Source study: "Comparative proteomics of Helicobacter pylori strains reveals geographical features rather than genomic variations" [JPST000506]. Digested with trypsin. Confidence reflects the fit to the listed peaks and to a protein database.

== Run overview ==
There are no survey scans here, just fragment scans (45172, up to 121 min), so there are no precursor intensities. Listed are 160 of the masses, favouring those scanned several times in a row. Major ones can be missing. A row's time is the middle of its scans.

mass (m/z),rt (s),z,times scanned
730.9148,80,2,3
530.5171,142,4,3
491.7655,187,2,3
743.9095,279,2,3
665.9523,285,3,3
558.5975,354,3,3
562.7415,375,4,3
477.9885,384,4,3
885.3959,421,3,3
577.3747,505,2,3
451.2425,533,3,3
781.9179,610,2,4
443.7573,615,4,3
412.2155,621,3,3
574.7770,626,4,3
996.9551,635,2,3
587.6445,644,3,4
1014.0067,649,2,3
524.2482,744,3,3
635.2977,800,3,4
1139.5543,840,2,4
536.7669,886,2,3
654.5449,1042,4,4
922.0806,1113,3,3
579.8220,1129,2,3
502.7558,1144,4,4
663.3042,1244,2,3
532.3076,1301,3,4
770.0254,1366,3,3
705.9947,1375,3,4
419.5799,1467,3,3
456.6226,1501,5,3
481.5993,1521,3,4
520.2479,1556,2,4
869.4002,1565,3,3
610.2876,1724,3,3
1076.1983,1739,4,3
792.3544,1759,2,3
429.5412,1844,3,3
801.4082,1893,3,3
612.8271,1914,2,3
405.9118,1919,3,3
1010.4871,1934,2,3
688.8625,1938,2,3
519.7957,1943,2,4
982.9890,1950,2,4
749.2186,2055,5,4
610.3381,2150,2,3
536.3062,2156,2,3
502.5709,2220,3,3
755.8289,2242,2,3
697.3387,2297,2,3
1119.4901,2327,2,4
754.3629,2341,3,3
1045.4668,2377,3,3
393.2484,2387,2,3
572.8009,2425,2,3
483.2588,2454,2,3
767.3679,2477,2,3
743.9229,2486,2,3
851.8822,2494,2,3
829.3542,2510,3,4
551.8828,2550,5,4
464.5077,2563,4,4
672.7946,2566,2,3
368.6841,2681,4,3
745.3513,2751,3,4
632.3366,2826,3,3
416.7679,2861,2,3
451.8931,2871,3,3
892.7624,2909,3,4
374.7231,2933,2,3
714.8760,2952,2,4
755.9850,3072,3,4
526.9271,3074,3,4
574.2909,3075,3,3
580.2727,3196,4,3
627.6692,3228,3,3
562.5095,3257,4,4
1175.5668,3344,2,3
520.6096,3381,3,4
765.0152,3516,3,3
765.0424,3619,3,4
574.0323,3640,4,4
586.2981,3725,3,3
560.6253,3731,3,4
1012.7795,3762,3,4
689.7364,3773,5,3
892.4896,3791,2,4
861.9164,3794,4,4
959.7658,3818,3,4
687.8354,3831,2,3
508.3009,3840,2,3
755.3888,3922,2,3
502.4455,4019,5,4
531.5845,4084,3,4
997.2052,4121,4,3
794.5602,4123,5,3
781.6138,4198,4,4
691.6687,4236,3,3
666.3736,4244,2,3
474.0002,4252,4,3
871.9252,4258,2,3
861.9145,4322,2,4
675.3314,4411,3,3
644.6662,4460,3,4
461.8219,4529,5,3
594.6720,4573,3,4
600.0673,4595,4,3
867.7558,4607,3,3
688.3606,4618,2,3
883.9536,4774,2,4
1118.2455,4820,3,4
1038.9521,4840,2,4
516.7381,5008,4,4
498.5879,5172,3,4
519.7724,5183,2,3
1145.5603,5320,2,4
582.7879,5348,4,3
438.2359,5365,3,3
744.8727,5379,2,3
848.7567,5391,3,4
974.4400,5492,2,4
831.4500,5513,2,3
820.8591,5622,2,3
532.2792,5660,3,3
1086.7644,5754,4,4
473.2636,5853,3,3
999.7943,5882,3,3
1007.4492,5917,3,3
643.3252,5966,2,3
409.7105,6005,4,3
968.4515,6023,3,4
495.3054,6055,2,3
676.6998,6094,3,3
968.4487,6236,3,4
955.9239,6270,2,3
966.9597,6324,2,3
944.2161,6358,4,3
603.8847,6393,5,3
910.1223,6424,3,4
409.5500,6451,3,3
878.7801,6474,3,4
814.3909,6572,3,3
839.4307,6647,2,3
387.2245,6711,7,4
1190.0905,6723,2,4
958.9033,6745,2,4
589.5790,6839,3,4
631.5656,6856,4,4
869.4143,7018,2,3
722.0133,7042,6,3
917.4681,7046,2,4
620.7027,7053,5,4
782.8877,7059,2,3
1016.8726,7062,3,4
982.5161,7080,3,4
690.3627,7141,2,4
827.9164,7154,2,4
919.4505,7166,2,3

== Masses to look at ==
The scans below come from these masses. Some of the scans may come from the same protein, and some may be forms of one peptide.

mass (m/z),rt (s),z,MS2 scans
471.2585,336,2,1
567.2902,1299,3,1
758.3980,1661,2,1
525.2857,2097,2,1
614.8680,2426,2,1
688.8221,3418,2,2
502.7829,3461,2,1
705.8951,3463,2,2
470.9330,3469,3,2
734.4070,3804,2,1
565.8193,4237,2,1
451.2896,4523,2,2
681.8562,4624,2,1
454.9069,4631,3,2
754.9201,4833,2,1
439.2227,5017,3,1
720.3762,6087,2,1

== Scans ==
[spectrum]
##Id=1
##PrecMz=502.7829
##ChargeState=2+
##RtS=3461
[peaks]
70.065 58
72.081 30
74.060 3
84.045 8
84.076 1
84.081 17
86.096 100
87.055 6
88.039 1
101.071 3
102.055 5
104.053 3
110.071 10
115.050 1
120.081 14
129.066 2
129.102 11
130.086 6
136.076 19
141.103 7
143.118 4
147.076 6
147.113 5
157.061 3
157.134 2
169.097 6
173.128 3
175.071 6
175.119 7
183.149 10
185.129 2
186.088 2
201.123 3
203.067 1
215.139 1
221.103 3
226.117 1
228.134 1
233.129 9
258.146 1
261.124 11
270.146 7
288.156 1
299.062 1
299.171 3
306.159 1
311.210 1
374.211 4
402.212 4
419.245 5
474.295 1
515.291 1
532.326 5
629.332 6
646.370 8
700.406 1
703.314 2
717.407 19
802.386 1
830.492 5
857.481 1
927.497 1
Match: SSIANLIMR (50%); SSIANIIMR (50%)
Protein: ABC transporter ATP-binding protein (F7218_00745, A0A7K1NYK4)
Fragment matches for the leading candidate: [(86.096, "immonium L/I"), (87.055, "immonium N"), (104.053, "immonium M"), (147.076, "a2"), (157.061, "b2-H2O"), (175.071, "b2"), (175.119, "y1"), (270.146, "b3-H2O"), (288.156, "b3"), (299.171, "internal IAN"), (306.159, "y2"), (419.245, "y3"), (532.326, "y4"), (646.370, "y5"), (717.407, "y6"), (830.492, "y7")]

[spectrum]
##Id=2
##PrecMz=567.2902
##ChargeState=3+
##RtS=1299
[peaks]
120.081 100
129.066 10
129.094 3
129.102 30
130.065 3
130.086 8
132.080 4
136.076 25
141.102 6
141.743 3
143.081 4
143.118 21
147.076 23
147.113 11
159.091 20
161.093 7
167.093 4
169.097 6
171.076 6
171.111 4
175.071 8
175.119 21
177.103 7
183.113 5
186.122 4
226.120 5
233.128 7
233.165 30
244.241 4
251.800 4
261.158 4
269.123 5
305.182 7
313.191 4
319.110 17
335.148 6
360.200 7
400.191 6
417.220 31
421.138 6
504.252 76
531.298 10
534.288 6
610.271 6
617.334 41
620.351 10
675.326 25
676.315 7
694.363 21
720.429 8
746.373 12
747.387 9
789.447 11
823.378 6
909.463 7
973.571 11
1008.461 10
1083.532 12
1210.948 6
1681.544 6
Match: FLNRYPYELSGGQR (99%)
Protein: ABC transporter ATP-binding protein (F7218_00745, A0A7K1NYK4)
Fragment matches: [(120.081, "immonium F"), (136.076, "immonium Y"), (175.119, "y1"), (233.165, "a2"), (261.158, "b2"), (360.200, "y3"), (400.191, "y4-NH3"), (417.220, "y4"), (504.252, "y5"), (531.298, "b4"), (617.334, "y6"), (694.363, "b5"), (746.373, "y7"), (1083.532, "b8")]

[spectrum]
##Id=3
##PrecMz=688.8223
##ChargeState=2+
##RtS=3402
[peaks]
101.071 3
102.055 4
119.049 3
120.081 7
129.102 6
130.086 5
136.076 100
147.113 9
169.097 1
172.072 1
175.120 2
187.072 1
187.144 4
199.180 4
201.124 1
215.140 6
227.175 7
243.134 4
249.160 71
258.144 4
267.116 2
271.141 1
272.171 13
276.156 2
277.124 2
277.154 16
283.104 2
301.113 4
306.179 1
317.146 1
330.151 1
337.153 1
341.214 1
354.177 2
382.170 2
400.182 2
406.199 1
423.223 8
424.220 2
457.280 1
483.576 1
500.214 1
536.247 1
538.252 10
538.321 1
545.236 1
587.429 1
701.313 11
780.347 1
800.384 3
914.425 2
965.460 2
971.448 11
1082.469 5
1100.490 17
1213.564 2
Match: YLEGNVYDFEK (99%)
Protein: Rhodanese-like domain-containing protein (F7218_04040, A0A7K1P025)
Fragment matches: [(102.055, "immonium E"), (120.081, "immonium F"), (129.102, "y1-H2O"), (130.086, "y1-NH3"), (136.076, "immonium Y"), (147.113, "y1"), (172.072, "internal GN"), (187.072, "internal EG"), (215.140, "internal LE-CO"), (243.134, "internal LE"), (249.160, "a2"), (258.144, "y2-H2O"), (271.141, "internal GNV"), (276.156, "y2"), (277.154, "b2"), (283.104, "internal EGN-H2O"), (301.113, "internal EGN"), (400.182, "internal EGNV"), (406.199, "b3"), (423.223, "y3"), (538.252, "y4"), (701.313, "y5"), (800.384, "y6"), (914.425, "y7"), (971.448, "y8"), (1100.490, "y9"), (1213.564, "y10")]

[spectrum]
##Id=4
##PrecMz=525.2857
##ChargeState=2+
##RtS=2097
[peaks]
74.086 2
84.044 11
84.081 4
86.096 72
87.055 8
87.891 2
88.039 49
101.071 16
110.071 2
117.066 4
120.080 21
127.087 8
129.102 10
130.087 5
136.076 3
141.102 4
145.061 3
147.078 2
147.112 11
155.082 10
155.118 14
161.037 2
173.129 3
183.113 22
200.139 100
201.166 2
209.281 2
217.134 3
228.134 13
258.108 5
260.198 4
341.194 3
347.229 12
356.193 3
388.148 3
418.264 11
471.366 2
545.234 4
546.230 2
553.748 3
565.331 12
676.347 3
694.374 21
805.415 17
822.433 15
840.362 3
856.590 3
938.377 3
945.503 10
Match: NLQEFASLK (99%)
Protein: Acetyl-coenzyme A carboxylase carboxyl transferase subunit alpha (accA, Q9ZLS3)
Fragment matches: [(84.044, "immonium E-H2O"), (84.081, "immonium K-NH3"), (86.096, "immonium L/I"), (87.055, "a1"), (101.071, "immonium Q"), (120.080, "immonium F"), (129.102, "y1-H2O"), (130.087, "y1-NH3"), (147.112, "y1"), (200.139, "a2"), (228.134, "b2"), (258.108, "internal QE"), (260.198, "y2"), (347.229, "y3"), (356.193, "b3"), (418.264, "y4"), (565.331, "y5"), (694.374, "y6"), (805.415, "y7-NH3"), (822.433, "y7")]

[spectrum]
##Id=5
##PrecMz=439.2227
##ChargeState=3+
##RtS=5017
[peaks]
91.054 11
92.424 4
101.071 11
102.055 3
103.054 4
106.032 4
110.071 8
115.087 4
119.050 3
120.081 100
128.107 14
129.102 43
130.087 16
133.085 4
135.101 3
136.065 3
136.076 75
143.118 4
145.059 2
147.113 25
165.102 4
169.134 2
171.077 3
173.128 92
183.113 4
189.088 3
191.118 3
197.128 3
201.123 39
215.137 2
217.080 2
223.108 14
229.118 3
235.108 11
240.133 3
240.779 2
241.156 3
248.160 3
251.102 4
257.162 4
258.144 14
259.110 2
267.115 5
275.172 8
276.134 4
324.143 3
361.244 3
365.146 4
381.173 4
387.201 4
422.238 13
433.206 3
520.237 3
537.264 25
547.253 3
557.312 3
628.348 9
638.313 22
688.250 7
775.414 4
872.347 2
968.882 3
Match: SIYSNLTDFQK (99%)
Protein: Acetyl-coenzyme A carboxylase carboxyl transferase subunit alpha (accA, Q9ZLS3)
Fragment matches: [(101.071, "immonium Q"), (120.081, "immonium F"), (129.102, "y1-H2O"), (130.087, "y1-NH3"), (136.076, "immonium Y"), (147.113, "y1"), (173.128, "a2"), (183.113, "b2-H2O"), (189.088, "internal TD-CO"), (197.128, "internal LT-H2O"), (201.123, "b2"), (215.137, "internal LT"), (217.080, "internal TD"), (223.108, "internal YS-CO"), (251.102, "internal YS"), (257.162, "y2-H2O"), (258.144, "y2-NH3"), (275.172, "y2"), (276.134, "internal FQ"), (365.146, "internal YSN"), (422.238, "y3"), (433.206, "b4-H2O"), (520.237, "y4-NH3"), (537.264, "y4"), (547.253, "b5-H2O"), (638.313, "y5")]

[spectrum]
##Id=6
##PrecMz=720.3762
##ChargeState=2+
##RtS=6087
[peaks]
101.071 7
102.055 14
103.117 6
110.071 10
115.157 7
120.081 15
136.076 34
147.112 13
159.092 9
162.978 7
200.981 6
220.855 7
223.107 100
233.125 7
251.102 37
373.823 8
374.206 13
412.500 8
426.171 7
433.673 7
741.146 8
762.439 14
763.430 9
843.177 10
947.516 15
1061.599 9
Match: SYELNAPYLLEK (70%)
Protein: Molybdenum cofactor guanylyltransferase (CV728_04465, A0A518YFD1), if the peptide is right
Fragment matches: [(102.055, "immonium E"), (136.076, "immonium Y"), (147.112, "y1"), (223.107, "a2"), (251.102, "b2"), (374.206, "internal PYL"), (762.439, "y6"), (947.516, "y8")]

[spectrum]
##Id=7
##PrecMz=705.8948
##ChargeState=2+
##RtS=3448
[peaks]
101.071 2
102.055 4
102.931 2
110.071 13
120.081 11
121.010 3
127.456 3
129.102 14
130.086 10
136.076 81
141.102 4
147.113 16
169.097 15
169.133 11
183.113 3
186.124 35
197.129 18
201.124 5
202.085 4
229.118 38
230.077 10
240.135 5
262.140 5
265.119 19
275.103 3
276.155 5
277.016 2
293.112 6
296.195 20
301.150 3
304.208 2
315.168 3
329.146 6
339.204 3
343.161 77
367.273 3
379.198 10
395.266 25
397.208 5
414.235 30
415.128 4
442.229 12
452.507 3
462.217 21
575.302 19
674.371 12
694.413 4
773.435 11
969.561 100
Match: IDNVPVVVIGEEK (99%)
Protein: Acetyl-coenzyme A carboxylase carboxyl transferase subunit alpha (accA, Q9ZLS3)
Fragment matches: [(102.055, "immonium E"), (129.102, "y1-H2O"), (130.086, "y1-NH3"), (147.113, "y1"), (169.133, "internal VP-CO"), (197.129, "internal VP"), (201.124, "a2"), (229.118, "b2"), (230.077, "internal DN"), (276.155, "y2"), (296.195, "internal VPV"), (315.168, "a3"), (329.146, "internal DNV"), (343.161, "b3"), (395.266, "internal VPVV"), (414.235, "a4"), (442.229, "b4"), (462.217, "y4"), (575.302, "y5"), (674.371, "y6"), (773.435, "y7"), (969.561, "y9")]

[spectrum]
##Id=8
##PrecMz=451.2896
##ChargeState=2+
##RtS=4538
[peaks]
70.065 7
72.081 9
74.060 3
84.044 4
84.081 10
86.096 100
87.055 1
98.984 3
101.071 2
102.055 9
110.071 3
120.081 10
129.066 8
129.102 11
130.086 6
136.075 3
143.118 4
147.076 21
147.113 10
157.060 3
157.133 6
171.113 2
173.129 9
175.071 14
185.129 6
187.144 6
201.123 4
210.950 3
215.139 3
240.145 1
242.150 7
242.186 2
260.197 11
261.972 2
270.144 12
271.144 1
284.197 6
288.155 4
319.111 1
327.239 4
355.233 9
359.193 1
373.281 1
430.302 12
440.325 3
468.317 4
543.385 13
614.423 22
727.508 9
Match: SSLALGLLK (99%)
Protein: ABC transporter ATP-binding protein (F7218_00745, A0A7K1NYK4)
Fragment matches: [(84.081, "immonium K-NH3"), (86.096, "immonium L/I"), (129.102, "y1-H2O"), (130.086, "y1-NH3"), (143.118, "internal LG-CO"), (147.076, "a2"), (147.113, "y1"), (157.060, "b2-H2O"), (157.133, "internal LA-CO"), (171.113, "internal LG"), (173.129, "internal SL-CO"), (175.071, "b2"), (185.129, "internal LA"), (201.123, "internal SL"), (242.150, "internal ALG"), (242.186, "y2-H2O"), (260.197, "y2"), (270.144, "b3-H2O"), (284.197, "internal LGL"), (288.155, "b3"), (355.233, "internal LALG"), (359.193, "b4"), (373.281, "y3"), (430.302, "y4"), (543.385, "y5"), (614.423, "y6"), (727.508, "y7")]

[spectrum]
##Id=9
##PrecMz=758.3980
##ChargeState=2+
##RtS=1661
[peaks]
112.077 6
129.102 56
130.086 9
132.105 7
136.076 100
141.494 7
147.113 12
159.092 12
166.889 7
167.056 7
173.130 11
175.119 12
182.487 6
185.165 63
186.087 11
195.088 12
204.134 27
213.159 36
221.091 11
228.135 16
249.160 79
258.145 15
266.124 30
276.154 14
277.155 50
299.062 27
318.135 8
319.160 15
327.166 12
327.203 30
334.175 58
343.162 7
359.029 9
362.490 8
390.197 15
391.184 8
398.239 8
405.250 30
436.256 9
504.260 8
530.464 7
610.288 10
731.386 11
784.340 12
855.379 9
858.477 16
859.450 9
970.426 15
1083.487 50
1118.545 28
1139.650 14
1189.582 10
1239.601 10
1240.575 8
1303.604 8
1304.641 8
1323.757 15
Match: VLNAMQQVQLDEK (99%)
Protein: ABC transporter ATP-binding protein (F7218_00745, A0A7K1NYK4)
Fragment matches: [(129.102, "y1-H2O"), (130.086, "y1-NH3"), (147.113, "y1"), (185.165, "a2"), (213.159, "b2"), (258.145, "y2-H2O"), (276.154, "y2"), (327.203, "b3"), (391.184, "y3"), (398.239, "b4"), (504.260, "y4"), (731.386, "y6"), (859.450, "y7"), (1118.545, "y9"), (1189.582, "y10")]

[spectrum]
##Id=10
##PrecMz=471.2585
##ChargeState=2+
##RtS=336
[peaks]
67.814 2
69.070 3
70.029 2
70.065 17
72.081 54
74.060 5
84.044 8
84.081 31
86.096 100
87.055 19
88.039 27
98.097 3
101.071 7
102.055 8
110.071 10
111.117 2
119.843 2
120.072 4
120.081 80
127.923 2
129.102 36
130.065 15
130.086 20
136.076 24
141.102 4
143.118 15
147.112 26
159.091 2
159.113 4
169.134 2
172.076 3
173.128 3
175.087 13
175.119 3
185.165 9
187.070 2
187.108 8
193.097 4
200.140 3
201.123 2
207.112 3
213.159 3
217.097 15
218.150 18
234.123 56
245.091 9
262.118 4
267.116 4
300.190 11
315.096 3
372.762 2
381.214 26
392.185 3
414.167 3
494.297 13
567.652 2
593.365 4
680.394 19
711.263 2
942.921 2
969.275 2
Match: NFSVIYAK (99%)
Protein: Molybdenum cofactor guanylyltransferase (CV728_04465, A0A518YFD1)
Fragment matches: [(72.081, "immonium V"), (84.081, "immonium K-NH3"), (86.096, "immonium L/I"), (87.055, "a1"), (120.081, "immonium F"), (129.102, "y1-H2O"), (130.086, "y1-NH3"), (136.076, "immonium Y"), (147.112, "y1"), (159.113, "internal SV-CO"), (185.165, "internal VI-CO"), (187.108, "internal SV"), (200.140, "y2-H2O"), (201.123, "y2-NH3"), (213.159, "internal VI"), (218.150, "y2"), (234.123, "a2"), (245.091, "b2-NH3"), (262.118, "b2"), (300.190, "internal SVI"), (381.214, "y3"), (494.297, "y4"), (593.365, "y5"), (680.394, "y6")]

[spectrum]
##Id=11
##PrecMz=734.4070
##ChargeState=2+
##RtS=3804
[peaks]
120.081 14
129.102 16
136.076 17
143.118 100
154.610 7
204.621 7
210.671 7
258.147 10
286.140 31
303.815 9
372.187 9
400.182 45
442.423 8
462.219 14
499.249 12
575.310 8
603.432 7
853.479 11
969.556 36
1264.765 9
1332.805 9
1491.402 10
Match: (+57.02)-IDNVPVVVIGEEK (35%)
Protein: Acetyl-coenzyme A carboxylase carboxyl transferase subunit alpha (accA, Q9ZLS3), if the peptide is right
Fragment matches: [(129.102, "y1-H2O"), (143.118, "a1"), (258.147, "a2"), (286.140, "b2"), (372.187, "a3"), (400.182, "b3"), (462.219, "y4"), (499.249, "b4"), (575.310, "y5"), (969.556, "y9")]

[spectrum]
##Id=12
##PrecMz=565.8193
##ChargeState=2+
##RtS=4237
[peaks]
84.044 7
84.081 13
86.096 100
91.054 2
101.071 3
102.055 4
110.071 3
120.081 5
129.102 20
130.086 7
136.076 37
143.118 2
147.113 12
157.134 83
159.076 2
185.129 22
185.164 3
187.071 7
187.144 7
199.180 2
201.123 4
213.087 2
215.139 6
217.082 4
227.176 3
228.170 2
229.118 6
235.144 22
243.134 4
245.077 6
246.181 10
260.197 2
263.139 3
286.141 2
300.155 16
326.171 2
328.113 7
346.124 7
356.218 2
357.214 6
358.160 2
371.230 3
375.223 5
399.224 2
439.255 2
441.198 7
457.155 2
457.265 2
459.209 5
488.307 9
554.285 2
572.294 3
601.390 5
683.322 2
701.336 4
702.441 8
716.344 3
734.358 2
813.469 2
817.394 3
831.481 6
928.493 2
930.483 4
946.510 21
Match: ALDETLLEVK (99%)
Protein: ABC transporter ATP-binding protein (F7218_00745, A0A7K1NYK4)
Fragment matches: [(84.044, "immonium E-H2O"), (84.081, "immonium K-NH3"), (86.096, "immonium L/I"), (102.055, "immonium E"), (129.102, "y1-H2O"), (130.086, "y1-NH3"), (147.113, "y1"), (157.134, "a2"), (185.129, "b2"), (187.144, "internal TL-CO"), (199.180, "internal LL-CO"), (201.123, "internal LD-CO"), (215.139, "internal TL"), (217.082, "internal DE-CO"), (227.176, "internal LL"), (228.170, "y2-H2O"), (229.118, "internal LD"), (243.134, "internal LE"), (245.077, "internal DE"), (246.181, "y2"), (300.155, "b3"), (328.113, "internal DET-H2O"), (346.124, "internal DET"), (356.218, "internal LLE"), (357.214, "y3-H2O"), (358.160, "internal LDE"), (375.223, "y3"), (457.265, "internal ETLL"), (459.209, "internal LDET"), (488.307, "y4"), (601.390, "y5"), (702.441, "y6"), (813.469, "y7-H2O"), (831.481, "y7"), (928.493, "y8-H2O"), (946.510, "y8")]

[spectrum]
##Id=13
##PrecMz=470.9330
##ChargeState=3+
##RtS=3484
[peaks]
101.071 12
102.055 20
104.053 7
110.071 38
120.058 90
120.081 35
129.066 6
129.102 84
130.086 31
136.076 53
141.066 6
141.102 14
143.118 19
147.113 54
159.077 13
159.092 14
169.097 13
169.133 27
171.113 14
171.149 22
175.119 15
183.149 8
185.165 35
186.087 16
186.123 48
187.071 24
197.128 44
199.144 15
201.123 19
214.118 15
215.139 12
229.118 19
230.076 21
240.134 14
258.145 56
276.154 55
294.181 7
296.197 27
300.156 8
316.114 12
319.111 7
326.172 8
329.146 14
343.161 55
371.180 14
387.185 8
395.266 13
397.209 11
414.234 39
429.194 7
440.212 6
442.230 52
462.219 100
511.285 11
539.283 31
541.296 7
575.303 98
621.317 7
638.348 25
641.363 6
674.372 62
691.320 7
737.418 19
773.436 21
Same neutral mass as scan 7, at another charge. The peaks in common include scan 7's b3, b4, y1, y2, y4, y5, y6 and y7.
Match: IDNVPVVVIGEEK (99%)
Protein: Acetyl-coenzyme A carboxylase carboxyl transferase subunit alpha (accA, Q9ZLS3)
Fragment matches: [(102.055, "immonium E"), (129.102, "y1-H2O"), (130.086, "y1-NH3"), (143.118, "internal IG-CO"), (147.113, "y1"), (159.077, "internal GE-CO"), (169.133, "internal VP-CO"), (171.113, "internal IG"), (171.149, "internal VV-CO"), (186.123, "internal NV-CO"), (187.071, "internal GE"), (197.128, "internal VP"), (199.144, "internal VV"), (201.123, "a2"), (214.118, "internal NV"), (229.118, "b2"), (230.076, "internal DN"), (258.145, "y2-H2O"), (276.154, "y2"), (296.197, "internal VPV"), (300.156, "internal IGE"), (316.114, "internal GEE"), (329.146, "internal DNV"), (343.161, "b3"), (387.185, "y3-H2O"), (395.266, "internal VPVV"), (414.234, "a4"), (429.194, "internal IGEE"), (442.230, "b4"), (462.219, "y4"), (511.285, "a5"), (539.283, "b5"), (575.303, "y5"), (638.348, "b6"), (674.372, "y6"), (737.418, "b7"), (773.436, "y7")]

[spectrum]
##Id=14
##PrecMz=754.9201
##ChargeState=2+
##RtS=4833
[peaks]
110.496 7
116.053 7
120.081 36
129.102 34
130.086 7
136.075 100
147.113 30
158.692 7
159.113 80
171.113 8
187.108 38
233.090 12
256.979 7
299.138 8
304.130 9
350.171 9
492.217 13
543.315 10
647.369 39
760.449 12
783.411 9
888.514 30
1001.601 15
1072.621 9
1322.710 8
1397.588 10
Match: SVYSAIQLSQATIK (99%)
Protein: Copper-transporting ATPase (BIZ48_01255, A0A1Q9JBF4)
Fragment matches: [(129.102, "y1-H2O"), (130.086, "y1-NH3"), (136.075, "immonium Y"), (147.113, "y1"), (159.113, "a2"), (187.108, "b2"), (350.171, "b3"), (543.315, "y5-NH3"), (647.369, "y6"), (760.449, "y7"), (888.514, "y8"), (1001.601, "y9"), (1072.621, "y10"), (1322.710, "y12")]

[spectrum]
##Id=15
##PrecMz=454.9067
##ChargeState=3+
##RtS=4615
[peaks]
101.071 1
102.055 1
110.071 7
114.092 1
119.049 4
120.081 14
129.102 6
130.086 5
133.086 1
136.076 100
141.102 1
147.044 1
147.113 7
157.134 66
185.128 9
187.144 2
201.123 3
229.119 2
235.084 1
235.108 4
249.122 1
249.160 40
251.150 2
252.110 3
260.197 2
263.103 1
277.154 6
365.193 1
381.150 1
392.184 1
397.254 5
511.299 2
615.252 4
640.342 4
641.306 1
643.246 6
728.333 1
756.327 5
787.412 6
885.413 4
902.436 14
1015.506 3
Match: AIYLDFENHIK (99%)
Protein: Acetyl-coenzyme A carboxylase carboxyl transferase subunit alpha (accA, Q9ZLS3)
Fragment matches: [(102.055, "immonium E"), (110.071, "immonium H"), (120.081, "immonium F"), (129.102, "y1-H2O"), (130.086, "y1-NH3"), (136.076, "immonium Y"), (147.113, "y1"), (157.134, "a2"), (185.128, "b2"), (201.123, "internal LD-CO"), (229.119, "internal LD"), (235.108, "internal DF-CO"), (249.160, "internal IY-CO"), (251.150, "internal HI"), (252.110, "internal NH"), (260.197, "y2"), (263.103, "internal DF"), (277.154, "internal IY"), (365.193, "internal NHI"), (381.150, "internal ENH"), (392.184, "internal YLD"), (397.254, "y3"), (511.299, "y4"), (640.342, "y5"), (787.412, "y6"), (885.413, "y7-NH3"), (902.436, "y7")]

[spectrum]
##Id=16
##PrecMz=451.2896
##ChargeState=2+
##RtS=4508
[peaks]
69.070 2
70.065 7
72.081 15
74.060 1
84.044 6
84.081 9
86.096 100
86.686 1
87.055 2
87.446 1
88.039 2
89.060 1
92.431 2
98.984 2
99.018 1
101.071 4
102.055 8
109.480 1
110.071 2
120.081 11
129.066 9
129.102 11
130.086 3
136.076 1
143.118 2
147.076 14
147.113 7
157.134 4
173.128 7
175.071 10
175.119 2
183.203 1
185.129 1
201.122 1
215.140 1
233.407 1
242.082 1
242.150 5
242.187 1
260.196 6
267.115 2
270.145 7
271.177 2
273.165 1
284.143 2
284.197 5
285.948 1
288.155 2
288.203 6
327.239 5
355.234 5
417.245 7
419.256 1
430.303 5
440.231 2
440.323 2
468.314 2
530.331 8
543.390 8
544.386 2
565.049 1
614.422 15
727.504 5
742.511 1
The same precursor as scan 8. Recurring here: that scan's b2, b3, y1, y2, y4, y5, y6 and y7.
Match: SSLALGLLK (99%)
Protein: ABC transporter ATP-binding protein (F7218_00745, A0A7K1NYK4)
Fragment matches: [(84.081, "immonium K-NH3"), (86.096, "immonium L/I"), (129.102, "y1-H2O"), (130.086, "y1-NH3"), (147.076, "a2"), (147.113, "y1"), (157.134, "internal LA-CO"), (173.128, "internal SL-CO"), (175.071, "b2"), (185.129, "internal LA"), (201.122, "internal SL"), (242.150, "internal ALG"), (242.187, "y2-H2O"), (260.196, "y2"), (270.145, "b3-H2O"), (284.197, "internal LGL"), (288.155, "b3"), (355.234, "internal LALG"), (430.303, "y4"), (543.390, "y5"), (614.422, "y6"), (727.504, "y7")]

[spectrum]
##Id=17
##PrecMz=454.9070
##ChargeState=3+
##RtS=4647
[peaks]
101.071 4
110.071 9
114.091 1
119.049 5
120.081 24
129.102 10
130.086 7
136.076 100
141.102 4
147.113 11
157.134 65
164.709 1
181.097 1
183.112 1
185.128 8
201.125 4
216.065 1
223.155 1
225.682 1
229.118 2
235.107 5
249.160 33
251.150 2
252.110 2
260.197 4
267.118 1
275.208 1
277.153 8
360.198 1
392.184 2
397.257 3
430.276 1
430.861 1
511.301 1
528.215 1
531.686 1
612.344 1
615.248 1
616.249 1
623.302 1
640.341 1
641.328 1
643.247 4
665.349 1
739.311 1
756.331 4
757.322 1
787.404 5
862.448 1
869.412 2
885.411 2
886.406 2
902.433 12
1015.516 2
Same precursor as scan 15. Shared peaks include scan 15's b2, y1, y2, y3, y4, y5, y6 and y7.
Match: AIYLDFENHIK (99%)
Protein: Acetyl-coenzyme A carboxylase carboxyl transferase subunit alpha (accA, Q9ZLS3)
Fragment matches: [(110.071, "immonium H"), (120.081, "immonium F"), (129.102, "y1-H2O"), (130.086, "y1-NH3"), (136.076, "immonium Y"), (147.113, "y1"), (157.134, "a2"), (185.128, "b2"), (201.125, "internal LD-CO"), (223.155, "internal HI-CO"), (229.118, "internal LD"), (249.160, "internal IY-CO"), (251.150, "internal HI"), (252.110, "internal NH"), (260.197, "y2"), (277.153, "internal IY"), (392.184, "internal YLD"), (397.257, "y3"), (511.301, "y4"), (640.341, "y5"), (787.404, "y6"), (885.411, "y7-NH3"), (886.406, "y7-NH3 isotope"), (902.433, "y7"), (1015.516, "y8")]

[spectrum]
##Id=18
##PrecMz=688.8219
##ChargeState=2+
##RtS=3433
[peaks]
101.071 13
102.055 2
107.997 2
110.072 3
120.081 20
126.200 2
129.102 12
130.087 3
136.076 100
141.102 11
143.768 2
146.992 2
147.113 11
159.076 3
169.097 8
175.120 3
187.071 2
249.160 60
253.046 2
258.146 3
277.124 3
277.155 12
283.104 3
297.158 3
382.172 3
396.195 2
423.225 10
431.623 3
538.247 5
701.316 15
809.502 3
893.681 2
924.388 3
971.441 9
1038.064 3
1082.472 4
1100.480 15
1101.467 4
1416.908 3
The same precursor as scan 3. Shared peaks include scan 3's b2, y1, y3, y4, y5, y8 and y9.
Match: YLEGNVYDFEK (99%)
Protein: Rhodanese-like domain-containing protein (F7218_04040, A0A7K1P025)
Fragment matches: [(102.055, "immonium E"), (120.081, "immonium F"), (129.102, "y1-H2O"), (130.087, "y1-NH3"), (136.076, "immonium Y"), (147.113, "y1"), (159.076, "internal EG-CO"), (187.071, "internal EG"), (249.160, "a2"), (258.146, "y2-H2O"), (277.155, "b2"), (423.225, "y3"), (538.247, "y4"), (701.316, "y5"), (971.441, "y8"), (1082.472, "y9-H2O"), (1100.480, "y9"), (1101.467, "b9")]

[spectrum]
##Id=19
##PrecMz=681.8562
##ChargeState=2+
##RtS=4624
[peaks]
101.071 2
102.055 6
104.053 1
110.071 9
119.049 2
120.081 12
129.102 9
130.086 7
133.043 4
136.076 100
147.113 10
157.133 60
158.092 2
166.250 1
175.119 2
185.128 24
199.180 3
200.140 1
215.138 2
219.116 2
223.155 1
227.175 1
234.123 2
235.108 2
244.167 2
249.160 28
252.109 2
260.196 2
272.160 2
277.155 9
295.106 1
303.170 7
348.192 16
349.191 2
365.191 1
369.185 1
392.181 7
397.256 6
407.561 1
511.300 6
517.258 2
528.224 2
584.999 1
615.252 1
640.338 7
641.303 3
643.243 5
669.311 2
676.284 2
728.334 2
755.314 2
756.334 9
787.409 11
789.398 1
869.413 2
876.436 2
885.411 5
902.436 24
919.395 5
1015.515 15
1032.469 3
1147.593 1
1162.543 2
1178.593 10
Same neutral mass as scan 15, at another charge and at about the same time. The peaks in common include that scan's b2, y1, y2, y3, y4, y5, y6 and y7.
Match: AIYLDFENHIK (99%)
Protein: Acetyl-coenzyme A carboxylase carboxyl transferase subunit alpha (accA, Q9ZLS3)
Fragment matches: [(102.055, "immonium E"), (110.071, "immonium H"), (120.081, "immonium F"), (129.102, "y1-H2O"), (130.086, "y1-NH3"), (136.076, "immonium Y"), (147.113, "y1"), (157.133, "a2"), (185.128, "b2"), (249.160, "internal IY-CO"), (252.109, "internal NH"), (260.196, "y2"), (277.155, "internal IY"), (348.192, "b3"), (365.191, "internal NHI"), (392.181, "internal YLD"), (397.256, "y3"), (511.300, "y4"), (528.224, "internal FENH"), (640.338, "y5"), (787.409, "y6"), (885.411, "y7-NH3"), (902.436, "y7"), (1015.515, "y8"), (1178.593, "y9")]

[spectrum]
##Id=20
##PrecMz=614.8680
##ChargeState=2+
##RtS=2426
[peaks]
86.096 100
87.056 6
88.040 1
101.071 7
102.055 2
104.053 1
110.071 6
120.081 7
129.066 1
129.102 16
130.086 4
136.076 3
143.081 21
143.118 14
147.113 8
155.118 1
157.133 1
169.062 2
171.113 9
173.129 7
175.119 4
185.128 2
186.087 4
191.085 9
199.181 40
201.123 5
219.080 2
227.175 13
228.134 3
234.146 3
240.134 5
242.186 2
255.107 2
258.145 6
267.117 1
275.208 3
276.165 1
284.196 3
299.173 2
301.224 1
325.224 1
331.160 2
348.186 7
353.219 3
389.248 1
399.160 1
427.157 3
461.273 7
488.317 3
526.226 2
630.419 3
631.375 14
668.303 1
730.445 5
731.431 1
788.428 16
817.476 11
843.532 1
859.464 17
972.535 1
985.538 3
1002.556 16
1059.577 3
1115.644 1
Match: ILGQSVGLLNSK (99%)
Protein: ABC transporter ATP-binding protein (F7218_00745, A0A7K1NYK4)
Fragment matches: [(86.096, "immonium L/I"), (87.056, "immonium N"), (101.071, "immonium Q"), (129.102, "y1-H2O"), (130.086, "y1-NH3"), (147.113, "y1"), (186.087, "internal GQ"), (199.181, "a2"), (227.175, "b2"), (228.134, "internal LN"), (234.146, "y2"), (284.196, "b3"), (299.173, "internal LGQ"), (331.160, "y3-NH3"), (348.186, "y3"), (461.273, "y4"), (631.375, "y6"), (730.445, "y7"), (817.476, "y8"), (985.538, "y10-NH3"), (1002.556, "y10"), (1115.644, "y11")]
Likely co-fragmented peptide: GLSLAGDQVLTR/2 at m/z 615.35, with b2 171.113, y1 175.119, b3 258.145, y2 276.165, y3 389.248, y4 488.317, y7 788.428, y8 859.464, y10 1059.577

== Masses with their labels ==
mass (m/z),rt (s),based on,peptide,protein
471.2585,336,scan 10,NFSVIYAK,Molybdenum cofactor guanylyltransferase (A0A518YFD1)
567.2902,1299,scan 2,FLNRYPYELSGGQR,ABC transporter ATP-binding protein (A0A7K1NYK4)
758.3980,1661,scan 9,VLNAMQQVQLDEK,ABC transporter ATP-binding protein (A0A7K1NYK4)
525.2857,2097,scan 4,NLQEFASLK,accA
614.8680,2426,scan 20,ILGQSVGLLNSK,ABC transporter ATP-binding protein (A0A7K1NYK4)
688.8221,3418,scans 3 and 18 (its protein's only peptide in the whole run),YLEGNVYDFEK,Rhodanese-like domain-containing protein (A0A7K1P025) (rests on one peptide)
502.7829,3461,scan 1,SSIANLIMR (I or L uncertain),ABC transporter ATP-binding protein (A0A7K1NYK4)
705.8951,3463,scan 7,IDNVPVVVIGEEK,accA
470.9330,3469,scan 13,IDNVPVVVIGEEK,accA
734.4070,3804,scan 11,(+57.02)-IDNVPVVVIGEEK (only a guess),"accA, if the peptide is right"
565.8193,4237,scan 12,ALDETLLEVK,ABC transporter ATP-binding protein (A0A7K1NYK4)
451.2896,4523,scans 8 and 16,SSLALGLLK,ABC transporter ATP-binding protein (A0A7K1NYK4)
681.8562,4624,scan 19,AIYLDFENHIK,accA
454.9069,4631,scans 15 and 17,AIYLDFENHIK,accA
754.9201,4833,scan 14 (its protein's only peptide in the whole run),SVYSAIQLSQATIK,Copper-transporting ATPase (A0A1Q9JBF4) (rests on one peptide)
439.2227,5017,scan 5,SIYSNLTDFQK,accA
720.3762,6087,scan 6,SYELNAPYLLEK (uncertain),"Molybdenum cofactor guanylyltransferase (A0A518YFD1), if the peptide is right"

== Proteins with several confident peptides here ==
- Scans 1, 2, 8, 9, 12, 16 and 20: 6 peptides of ABC transporter ATP-binding protein (F7218_00745, A0A7K1NYK4). These scans cover residues 41-49, 125-151, 258-267, 312-320 and 330-341 of its 516 residues.
- Scans 4, 5, 7, 13, 15, 17 and 19: 4 peptides of Acetyl-coenzyme A carboxylase carboxyl transferase subunit alpha (accA, Q9ZLS3). These scans cover residues 2-12, 43-53, 98-110 and 174-182 of its 312 residues. Scan 11 may belong here too.